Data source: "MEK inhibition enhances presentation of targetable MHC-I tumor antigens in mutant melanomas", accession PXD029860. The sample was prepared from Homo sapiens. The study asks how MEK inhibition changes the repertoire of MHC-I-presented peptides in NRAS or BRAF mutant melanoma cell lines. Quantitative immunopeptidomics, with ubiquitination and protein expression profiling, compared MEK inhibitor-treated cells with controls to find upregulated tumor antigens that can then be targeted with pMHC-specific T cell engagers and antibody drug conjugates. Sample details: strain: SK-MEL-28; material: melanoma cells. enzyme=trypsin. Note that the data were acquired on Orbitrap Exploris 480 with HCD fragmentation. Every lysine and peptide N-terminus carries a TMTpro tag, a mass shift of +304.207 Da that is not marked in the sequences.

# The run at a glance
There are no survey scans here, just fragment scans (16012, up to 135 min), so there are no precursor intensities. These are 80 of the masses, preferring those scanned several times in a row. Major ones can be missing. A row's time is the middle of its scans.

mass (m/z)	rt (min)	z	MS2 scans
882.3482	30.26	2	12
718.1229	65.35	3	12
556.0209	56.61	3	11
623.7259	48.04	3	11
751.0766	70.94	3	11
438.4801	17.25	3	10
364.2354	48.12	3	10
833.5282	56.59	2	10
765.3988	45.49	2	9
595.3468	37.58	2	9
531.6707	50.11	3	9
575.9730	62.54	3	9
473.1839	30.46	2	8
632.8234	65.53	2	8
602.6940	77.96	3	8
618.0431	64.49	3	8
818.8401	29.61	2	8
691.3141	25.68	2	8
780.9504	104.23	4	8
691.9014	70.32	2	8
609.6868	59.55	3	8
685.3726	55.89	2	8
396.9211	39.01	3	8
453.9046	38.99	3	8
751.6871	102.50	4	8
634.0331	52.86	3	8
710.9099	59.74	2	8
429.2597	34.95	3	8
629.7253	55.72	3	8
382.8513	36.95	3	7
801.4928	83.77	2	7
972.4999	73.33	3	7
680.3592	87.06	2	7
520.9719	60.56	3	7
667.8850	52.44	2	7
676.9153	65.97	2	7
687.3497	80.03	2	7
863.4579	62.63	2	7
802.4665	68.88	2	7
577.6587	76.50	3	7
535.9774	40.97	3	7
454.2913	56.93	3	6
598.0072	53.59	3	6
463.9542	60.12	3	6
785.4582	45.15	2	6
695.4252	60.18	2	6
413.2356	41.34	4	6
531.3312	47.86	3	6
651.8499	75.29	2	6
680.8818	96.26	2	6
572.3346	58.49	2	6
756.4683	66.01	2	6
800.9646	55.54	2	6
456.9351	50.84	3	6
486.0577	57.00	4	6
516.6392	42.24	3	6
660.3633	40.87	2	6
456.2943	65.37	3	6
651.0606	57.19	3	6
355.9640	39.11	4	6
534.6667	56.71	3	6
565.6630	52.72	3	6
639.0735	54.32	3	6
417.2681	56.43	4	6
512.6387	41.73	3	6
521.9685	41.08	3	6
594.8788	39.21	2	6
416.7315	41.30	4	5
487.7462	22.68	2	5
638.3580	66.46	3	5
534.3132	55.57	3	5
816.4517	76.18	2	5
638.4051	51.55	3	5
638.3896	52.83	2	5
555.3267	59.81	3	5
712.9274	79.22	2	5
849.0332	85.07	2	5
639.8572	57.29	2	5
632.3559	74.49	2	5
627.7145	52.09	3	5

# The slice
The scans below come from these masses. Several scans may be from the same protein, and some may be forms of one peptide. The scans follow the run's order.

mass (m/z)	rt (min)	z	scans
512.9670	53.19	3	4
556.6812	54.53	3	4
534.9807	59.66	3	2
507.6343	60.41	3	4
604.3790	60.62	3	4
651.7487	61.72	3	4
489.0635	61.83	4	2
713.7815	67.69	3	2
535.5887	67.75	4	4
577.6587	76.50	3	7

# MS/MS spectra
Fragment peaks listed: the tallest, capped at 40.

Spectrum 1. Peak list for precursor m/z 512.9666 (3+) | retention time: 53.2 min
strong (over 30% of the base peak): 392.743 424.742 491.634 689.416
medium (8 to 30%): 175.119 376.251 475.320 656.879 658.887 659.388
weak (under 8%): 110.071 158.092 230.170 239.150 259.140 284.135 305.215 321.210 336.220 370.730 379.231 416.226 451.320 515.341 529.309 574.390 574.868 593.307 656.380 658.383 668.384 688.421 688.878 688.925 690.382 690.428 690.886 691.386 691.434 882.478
Fragment assignments: 158.092 y_1-17 | 175.119 y_1 | 259.140 y_2-17 | 305.215 tag ion | 376.251 b_1 | 392.743 y_7-64^2+ | 416.226 y_7-17^2+ | 424.742 y_7^2+ | 475.320 b_2 | 491.634 precursor-64^3+ | 529.309 y_5-64 | 574.390 b_3 | 593.307 y_5 | 689.416 b_4
Putative peptide: AVVDVRIGM(ox)TR
Conf.: 99%
Also possible: n/a
Protein: Nucleolin (NCL, P19338)

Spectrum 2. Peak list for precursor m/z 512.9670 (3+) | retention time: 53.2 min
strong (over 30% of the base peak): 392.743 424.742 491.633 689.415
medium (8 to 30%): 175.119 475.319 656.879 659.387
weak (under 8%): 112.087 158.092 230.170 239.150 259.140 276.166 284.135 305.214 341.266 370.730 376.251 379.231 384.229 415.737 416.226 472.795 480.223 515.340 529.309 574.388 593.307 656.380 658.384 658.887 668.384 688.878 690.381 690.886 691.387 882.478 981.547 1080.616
Same precursor as scan 1 and at about the same time. Shared peaks include that scan's b_1, b_2, b_3, b_4, y_1, y_5 and y_7^2+.
Fragment assignments: 112.087 imm R-17 | 158.092 y_1-17 | 175.119 y_1 | 259.140 y_2-17 | 276.166 y_2 | 305.214 tag ion | 376.251 b_1 | 392.743 y_7-64^2+ | 415.737 y_7-18^2+ | 416.226 y_7-17^2+ | 424.742 y_7^2+ | 472.795 b_6^2+ | 475.319 b_2 | 480.223 y_4 | 491.633 precursor-64^3+ | 529.309 y_5-64 | 574.388 b_3 | 593.307 y_5 | 689.415 b_4
Putative peptide: AVVDVRIGM(ox)TR
Conf.: 99%
Also possible: n/a
Protein: Nucleolin (NCL, P19338)

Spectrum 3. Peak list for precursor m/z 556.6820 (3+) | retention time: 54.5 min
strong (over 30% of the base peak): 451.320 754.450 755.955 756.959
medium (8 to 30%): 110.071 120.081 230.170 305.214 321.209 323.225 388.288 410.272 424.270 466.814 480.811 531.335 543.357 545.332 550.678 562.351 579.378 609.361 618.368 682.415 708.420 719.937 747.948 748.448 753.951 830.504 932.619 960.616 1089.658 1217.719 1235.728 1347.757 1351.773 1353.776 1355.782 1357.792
Fragment assignments: 305.214 tag ion | 424.270 b_5^2+ | 451.320 y_1 | 480.811 b_6^2+ | 543.357 b_2-17 | 545.332 b_7^2+ | 550.678 precursor-18^3+ | 562.351 y_2-17 | 579.378 y_2 | 609.361 b_8^2+ | 708.420 y_3 | 830.504 b_5-17 | 932.619 a_6 | 960.616 b_6 | 1089.658 b_7 | 1217.719 b_8
Putative peptide: RVISSIEQK
Conf.: 50%
Also possible: RVLSSIEQK (50%)
Protein: 14-3-3 protein beta/alpha (YWHAB, P31946) (or a close relative)

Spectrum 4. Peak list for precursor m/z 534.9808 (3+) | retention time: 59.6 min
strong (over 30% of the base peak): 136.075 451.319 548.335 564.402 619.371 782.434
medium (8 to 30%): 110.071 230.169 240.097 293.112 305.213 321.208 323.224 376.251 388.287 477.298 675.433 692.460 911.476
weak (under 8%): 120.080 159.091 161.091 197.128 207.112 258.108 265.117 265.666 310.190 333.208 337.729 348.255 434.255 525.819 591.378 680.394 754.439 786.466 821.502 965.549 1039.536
Fragment assignments: 136.075 imm Y | 240.097 internal EQ-18 | 258.108 internal EQ | 265.117 internal YE-28 | 293.112 internal YE | 305.213 tag ion | 348.255 a_1 | 376.251 b_1 | 451.319 y_1 | 477.298 b_2 | 548.335 b_3 | 564.402 y_2 | 591.378 a_4 | 619.371 b_4 | 675.433 y_3-17 | 692.460 y_3 | 754.439 a_5 | 782.434 b_5 | 821.502 y_4 | 911.476 b_6 | 1039.536 b_7
Putative peptide: ATAAYEQLK
Conf.: 99%
Also possible: n/a
Protein: Phosphatidylinositol-3-phosphatase SAC1 (SACM1L, Q9NTJ5)

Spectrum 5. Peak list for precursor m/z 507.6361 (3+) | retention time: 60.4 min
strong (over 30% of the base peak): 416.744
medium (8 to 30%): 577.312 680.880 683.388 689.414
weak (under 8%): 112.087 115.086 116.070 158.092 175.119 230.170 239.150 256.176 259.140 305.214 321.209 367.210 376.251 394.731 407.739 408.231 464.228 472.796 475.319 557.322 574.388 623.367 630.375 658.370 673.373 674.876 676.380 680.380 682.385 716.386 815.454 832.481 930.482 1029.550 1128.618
Compared with scan 1, this peptide measures about 15.99 Da lighter. Recurring here: scan 1's b_1, b_2, b_3, b_4 and y_1. Shifted by that mass, divided by the ion's charge: scan 1's y_5 to 577.312, y_7^2+ to 416.744.
Fragment assignments: 112.087 imm R-17 | 158.092 y_1-17 | 175.119 y_1 | 256.176 internal VR | 259.140 y_2-17 | 305.214 tag ion | 367.210 y_6^2+ | 376.251 b_1 | 407.739 y_7-18^2+ | 408.231 y_7-17^2+ | 416.744 y_7^2+ | 464.228 y_4 | 472.796 b_6^2+ | 475.319 b_2 | 574.388 b_3 | 577.312 y_5 | 623.367 b_9^2+ | 689.414 b_4 | 716.386 y_6-17 | 815.454 y_7-17 | 832.481 y_7 | 930.482 y_8-17 | 1029.550 y_9-17 | 1128.618 y_10-17
Putative peptide: AVVDVRIGMTR
Conf.: 99%
Also possible: n/a
Protein: Nucleolin (NCL, P19338)

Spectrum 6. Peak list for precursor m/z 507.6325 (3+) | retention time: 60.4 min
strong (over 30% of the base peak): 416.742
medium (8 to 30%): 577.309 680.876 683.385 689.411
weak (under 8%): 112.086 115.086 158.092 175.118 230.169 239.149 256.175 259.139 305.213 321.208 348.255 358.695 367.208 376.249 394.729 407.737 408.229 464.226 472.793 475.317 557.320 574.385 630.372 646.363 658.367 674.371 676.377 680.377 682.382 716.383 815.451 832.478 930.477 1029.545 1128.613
The same precursor as scan 5 and at about the same time. Shared peaks include scan 5's b_4, b_6^2+, y_1, y_4, y_5, y_6^2+, y_7 and y_7^2+.
Fragment assignments: 112.086 imm R-17 | 158.092 y_1-17 | 175.118 y_1 | 256.175 internal VR | 259.139 y_2-17 | 305.213 tag ion | 348.255 a_1 | 358.695 y_6-17^2+ | 367.208 y_6^2+ | 376.249 b_1 | 407.737 y_7-18^2+ | 408.229 y_7-17^2+ | 416.742 y_7^2+ | 464.226 y_4 | 472.793 b_6^2+ | 475.317 b_2 | 574.385 b_3 | 577.309 y_5 | 689.411 b_4 | 716.383 y_6-17 | 815.451 y_7-17 | 832.478 y_7 | 930.477 y_8-17 | 1029.545 y_9-17 | 1128.613 y_10-17
Putative peptide: AVVDVRIGMTR
Conf.: 99%
Also possible: n/a
Protein: Nucleolin (NCL, P19338)

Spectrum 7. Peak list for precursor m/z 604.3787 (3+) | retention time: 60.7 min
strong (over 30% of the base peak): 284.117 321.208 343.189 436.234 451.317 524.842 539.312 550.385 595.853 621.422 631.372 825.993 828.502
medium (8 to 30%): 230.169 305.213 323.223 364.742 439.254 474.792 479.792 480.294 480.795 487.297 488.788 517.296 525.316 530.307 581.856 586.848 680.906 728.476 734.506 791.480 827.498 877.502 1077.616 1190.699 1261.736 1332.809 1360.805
Fragment assignments: 305.213 tag ion | 439.254 b_5^2+ | 451.317 y_1 | 488.788 b_6^2+ | 530.307 b_7-18^2+ | 539.312 b_7^2+ | 550.385 y_2 | 586.848 b_8-18^2+ | 595.853 b_8^2+ | 621.422 y_3 | 631.372 b_9^2+ | 680.906 b_10^2+ | 734.506 y_4 | 877.502 b_5 | 1077.616 b_7 | 1190.699 b_8 | 1261.736 b_9 | 1332.809 y_10-18 | 1360.805 b_10
Putative peptide: RVSTEVTLAVK
Conf.: 99%
Also possible: n/a
Protein: Phosphatidylinositol-3-phosphatase SAC1 (SACM1L, Q9NTJ5)

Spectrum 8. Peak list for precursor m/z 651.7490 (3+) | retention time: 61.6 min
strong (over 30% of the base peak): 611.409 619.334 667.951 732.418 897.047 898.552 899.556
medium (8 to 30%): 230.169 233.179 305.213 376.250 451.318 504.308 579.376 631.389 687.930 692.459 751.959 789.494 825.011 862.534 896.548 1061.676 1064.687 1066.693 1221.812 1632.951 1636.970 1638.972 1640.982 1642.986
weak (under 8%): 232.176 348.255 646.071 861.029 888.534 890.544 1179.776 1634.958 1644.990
Fragment assignments: 305.213 tag ion | 348.255 a_1 | 376.250 b_1 | 451.318 y_1 | 504.308 b_2 | 579.376 y_2 | 611.409 y_5^2+ | 619.334 b_3 | 631.389 b_6^2+ | 646.071 precursor-17^3+ | 667.951 y_6^2+ | 687.930 b_7^2+ | 692.459 y_3 | 732.418 b_4 | 751.959 b_8^2+ | 789.494 y_8^2+ | 1221.812 y_5
Putative peptide: AQDIPKLQK
Conf.: 99%
Also possible: n/a
Protein: Dual specificity protein phosphatase 3 (DUSP3, P51452)

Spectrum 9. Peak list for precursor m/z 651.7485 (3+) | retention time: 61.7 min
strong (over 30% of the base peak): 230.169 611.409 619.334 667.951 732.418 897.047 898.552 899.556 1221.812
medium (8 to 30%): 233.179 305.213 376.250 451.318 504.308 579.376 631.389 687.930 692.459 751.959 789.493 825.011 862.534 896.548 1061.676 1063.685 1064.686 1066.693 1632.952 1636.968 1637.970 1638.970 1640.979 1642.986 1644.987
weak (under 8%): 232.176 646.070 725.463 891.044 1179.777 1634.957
Same precursor as scan 8 and at about the same time. The peaks in common include scan 8's b_8^2+, y_1, y_2, y_3, y_5, y_5^2+, y_6^2+ and y_8^2+.
Fragment assignments: 305.213 tag ion | 376.250 b_1 | 451.318 y_1 | 504.308 b_2 | 579.376 y_2 | 611.409 y_5^2+ | 619.334 b_3 | 631.389 b_6^2+ | 646.070 precursor-17^3+ | 667.951 y_6^2+ | 687.930 b_7^2+ | 692.459 y_3 | 725.463 y_7^2+ | 732.418 b_4 | 751.959 b_8^2+ | 789.493 y_8^2+ | 1221.812 y_5
Putative peptide: AQDIPKLQK
Conf.: 99%
Also possible: n/a
Protein: Dual specificity protein phosphatase 3 (DUSP3, P51452)

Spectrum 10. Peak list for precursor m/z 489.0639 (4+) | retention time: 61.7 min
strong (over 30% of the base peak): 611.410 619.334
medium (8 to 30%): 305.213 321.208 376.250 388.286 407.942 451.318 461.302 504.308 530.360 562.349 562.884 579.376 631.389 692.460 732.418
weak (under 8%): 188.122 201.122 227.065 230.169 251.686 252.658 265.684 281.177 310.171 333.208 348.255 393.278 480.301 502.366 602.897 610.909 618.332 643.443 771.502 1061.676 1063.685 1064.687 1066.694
The same neutral mass as scan 8, in a different charge state and at about the same time. Shared peaks include that scan's b_2, b_3, b_4, b_6^2+, y_1, y_2, y_3 and y_5^2+.
Fragment assignments: 305.213 tag ion | 348.255 a_1 | 376.250 b_1 | 407.942 y_5^3+ | 451.318 y_1 | 502.366 internal PK-28 | 504.308 b_2 | 530.360 internal PK | 562.349 y_2-17 | 562.884 y_4^2+ | 579.376 y_2 | 602.897 y_5-17^2+ | 611.410 y_5^2+ | 619.334 b_3 | 631.389 b_6^2+ | 643.443 internal IPK | 692.460 y_3 | 732.418 b_4 | 771.502 internal PKLQ
Putative peptide: AQDIPKLQK
Conf.: 99%
Also possible: n/a
Protein: Dual specificity protein phosphatase 3 (DUSP3, P51452)

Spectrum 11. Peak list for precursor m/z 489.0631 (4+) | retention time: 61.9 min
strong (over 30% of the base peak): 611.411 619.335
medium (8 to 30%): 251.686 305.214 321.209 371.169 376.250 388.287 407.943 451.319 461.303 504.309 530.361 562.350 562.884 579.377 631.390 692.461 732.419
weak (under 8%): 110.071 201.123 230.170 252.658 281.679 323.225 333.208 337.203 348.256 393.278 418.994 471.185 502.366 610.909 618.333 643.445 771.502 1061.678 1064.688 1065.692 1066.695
Same neutral mass as scan 9, in a different charge state and at about the same time. Recurring here: scan 9's b_2, b_3, b_4, b_6^2+, y_1, y_2, y_3 and y_5^2+.
Fragment assignments: 281.679 y_2-17^2+ | 305.214 tag ion | 348.256 a_1 | 376.250 b_1 | 407.943 y_5^3+ | 451.319 y_1 | 502.366 internal PK-28 | 504.309 b_2 | 530.361 internal PK | 562.350 y_2-17 | 562.884 y_4^2+ | 579.377 y_2 | 611.411 y_5^2+ | 619.335 b_3 | 631.390 b_6^2+ | 643.445 internal IPK | 692.461 y_3 | 732.419 b_4 | 771.502 internal PKLQ
Putative peptide: AQDIPKLQK
Conf.: 99%
Also possible: n/a
Protein: Dual specificity protein phosphatase 3 (DUSP3, P51452)

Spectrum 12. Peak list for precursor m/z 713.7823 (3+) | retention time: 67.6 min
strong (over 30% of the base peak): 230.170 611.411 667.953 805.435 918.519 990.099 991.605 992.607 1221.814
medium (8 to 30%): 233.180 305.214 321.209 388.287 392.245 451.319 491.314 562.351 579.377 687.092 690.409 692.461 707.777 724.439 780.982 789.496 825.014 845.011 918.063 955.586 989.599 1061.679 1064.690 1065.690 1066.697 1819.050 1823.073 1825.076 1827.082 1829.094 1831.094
Against scan 10, the neutral mass is about 186.10 Da heavier. Recurring here: scan 10's y_1, y_2, y_3 and y_5^2+. Shifted by that mass, divided by the ion's charge: scan 10's b_1 to 562.351 (b_3 here), b_2 to 690.409 (b_4 here), b_3 to 805.435 (b_5 here), b_4 to 918.519 (b_6 here), b_6^2+ to 724.439 (b_8^2+ here).
Fragment assignments: 305.214 tag ion | 392.245 b_1 | 451.319 y_1 | 491.314 b_2 | 562.351 b_3 | 579.377 y_2 | 611.411 y_5^2+ | 667.953 y_6^2+ | 690.409 b_4 | 692.461 y_3 | 707.777 precursor-18^3+ | 724.439 b_8^2+ | 780.982 b_9^2+ | 789.496 y_8^2+ | 805.435 b_5 | 825.014 y_9^2+ | 845.011 b_10^2+ | 918.519 b_6 | 1221.814 y_5
Putative peptide: SVAQDIPKLQK
Conf.: 99%
Also possible: n/a
Protein: Dual specificity protein phosphatase 3 (DUSP3, P51452)

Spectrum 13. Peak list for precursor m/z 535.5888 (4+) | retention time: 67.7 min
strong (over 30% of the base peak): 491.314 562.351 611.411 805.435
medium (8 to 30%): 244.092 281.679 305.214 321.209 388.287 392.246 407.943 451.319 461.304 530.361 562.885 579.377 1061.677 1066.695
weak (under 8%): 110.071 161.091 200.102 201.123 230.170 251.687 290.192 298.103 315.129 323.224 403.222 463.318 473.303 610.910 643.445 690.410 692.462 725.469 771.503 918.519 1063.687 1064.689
The same neutral mass as scan 12, in a different charge state and at about the same time. Shared peaks include scan 12's b_3, b_4, b_5, b_6, y_1, y_2, y_3 and y_5^2+.
Fragment assignments: 200.102 internal AQ | 244.092 internal QD | 281.679 y_2-17^2+ | 290.192 y_2^2+ | 305.214 tag ion | 315.129 internal AQD | 392.246 b_1 | 407.943 y_5^3+ | 451.319 y_1 | 463.318 a_2 | 473.303 b_2-18 | 491.314 b_2 | 530.361 internal PK | 562.351 b_3 | 562.885 y_4^2+ | 579.377 y_2 | 611.411 y_5^2+ | 643.445 internal IPK | 690.410 b_4 | 692.462 y_3 | 725.469 y_7^2+ | 771.503 internal PKLQ | 805.435 b_5 | 918.519 b_6
Putative peptide: SVAQDIPKLQK
Conf.: 99%
Also possible: n/a
Protein: Dual specificity protein phosphatase 3 (DUSP3, P51452)

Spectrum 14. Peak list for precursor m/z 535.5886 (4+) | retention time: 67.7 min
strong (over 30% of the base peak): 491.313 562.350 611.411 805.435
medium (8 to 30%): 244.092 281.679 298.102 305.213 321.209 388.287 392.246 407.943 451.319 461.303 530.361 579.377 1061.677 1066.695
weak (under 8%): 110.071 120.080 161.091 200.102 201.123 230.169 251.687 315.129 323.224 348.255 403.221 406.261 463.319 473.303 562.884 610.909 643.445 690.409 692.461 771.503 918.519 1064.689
The same neutral mass as scan 12, at another charge and at about the same time. Recurring here: that scan's b_3, b_4, b_5, b_6, y_1, y_2, y_3 and y_5^2+.
Fragment assignments: 200.102 internal AQ | 244.092 internal QD | 281.679 y_2-17^2+ | 305.213 tag ion | 315.129 internal AQD | 392.246 b_1 | 407.943 y_5^3+ | 451.319 y_1 | 463.319 a_2 | 473.303 b_2-18 | 491.313 b_2 | 530.361 internal PK | 562.350 b_3 | 562.884 y_4^2+ | 579.377 y_2 | 611.411 y_5^2+ | 643.445 internal IPK | 690.409 b_4 | 692.461 y_3 | 771.503 internal PKLQ | 805.435 b_5 | 918.519 b_6
Putative peptide: SVAQDIPKLQK
Conf.: 99%
Also possible: n/a
Protein: Dual specificity protein phosphatase 3 (DUSP3, P51452)

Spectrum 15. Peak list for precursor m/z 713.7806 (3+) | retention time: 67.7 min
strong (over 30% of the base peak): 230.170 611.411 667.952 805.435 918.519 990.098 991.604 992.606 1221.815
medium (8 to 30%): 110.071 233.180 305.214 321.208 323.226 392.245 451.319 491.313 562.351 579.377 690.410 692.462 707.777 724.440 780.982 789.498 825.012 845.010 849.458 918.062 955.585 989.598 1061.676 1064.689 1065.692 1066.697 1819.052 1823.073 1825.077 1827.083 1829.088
The same precursor as scan 12 and at about the same time. Shared peaks include scan 12's y_1, y_2, y_3, y_5, y_5^2+, y_6^2+, y_8^2+ and y_9^2+.
Fragment assignments: 305.214 tag ion | 392.245 b_1 | 451.319 y_1 | 491.313 b_2 | 562.351 b_3 | 579.377 y_2 | 611.411 y_5^2+ | 667.952 y_6^2+ | 690.410 b_4 | 692.462 y_3 | 707.777 precursor-18^3+ | 724.440 b_8^2+ | 780.982 b_9^2+ | 789.498 y_8^2+ | 805.435 b_5 | 825.012 y_9^2+ | 845.010 b_10^2+ | 918.519 b_6 | 1221.815 y_5
Putative peptide: SVAQDIPKLQK
Conf.: 99%
Also possible: n/a
Protein: Dual specificity protein phosphatase 3 (DUSP3, P51452)

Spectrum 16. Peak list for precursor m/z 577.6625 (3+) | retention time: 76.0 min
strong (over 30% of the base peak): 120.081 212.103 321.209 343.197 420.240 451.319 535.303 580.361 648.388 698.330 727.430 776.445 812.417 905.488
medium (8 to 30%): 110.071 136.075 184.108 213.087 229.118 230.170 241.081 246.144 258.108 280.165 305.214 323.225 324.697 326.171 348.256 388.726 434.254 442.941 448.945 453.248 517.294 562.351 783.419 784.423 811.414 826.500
Fragment assignments: 120.081 imm F | 229.118 internal EV | 258.108 internal QE | 305.214 tag ion | 343.197 internal TLQ | 434.254 b_1 | 451.319 y_1 | 517.294 b_2-18 | 535.303 b_2 | 562.351 y_2-18 | 580.361 y_2 | 648.388 b_3 | 727.430 y_3 | 776.445 b_4 | 826.500 y_4 | 905.488 b_5
Putative peptide: ETLQEVFEK
Conf.: 99%
Also possible: n/a
Protein: Nucleolin (NCL, P19338)

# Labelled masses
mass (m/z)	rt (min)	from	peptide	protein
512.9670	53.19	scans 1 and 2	AVVDVRIGM(ox)TR	NCL
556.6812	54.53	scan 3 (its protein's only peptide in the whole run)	RVISSIEQK (I or L uncertain)	YWHAB (or a close relative) (rests on one peptide)
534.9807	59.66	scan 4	ATAAYEQLK	SACM1L
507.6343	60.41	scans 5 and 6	AVVDVRIGMTR	NCL
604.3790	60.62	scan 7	RVSTEVTLAVK	SACM1L
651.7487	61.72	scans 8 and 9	AQDIPKLQK	DUSP3
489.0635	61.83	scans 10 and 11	AQDIPKLQK	DUSP3
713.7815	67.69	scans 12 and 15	SVAQDIPKLQK	DUSP3
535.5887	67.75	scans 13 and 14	SVAQDIPKLQK	DUSP3
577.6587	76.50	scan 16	ETLQEVFEK	NCL

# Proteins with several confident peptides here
- Scans 1, 2, 5, 6 and 16: 2 peptides of Nucleolin (NCL, P19338). These scans cover residues 337-347 and 500-508 of its 710 residues.
- Scans 4 and 7: 2 peptides of Phosphatidylinositol-3-phosphatase SAC1 (SACM1L, Q9NTJ5). These scans cover residues 2-10 and 35-45 of its 587 residues.
- Scans 8, 9, 10, 11, 12, 13, 14 and 15: 2 peptides of Dual specificity protein phosphatase 3 (DUSP3, P51452). These scans cover residues 43-53 of its 185 residues.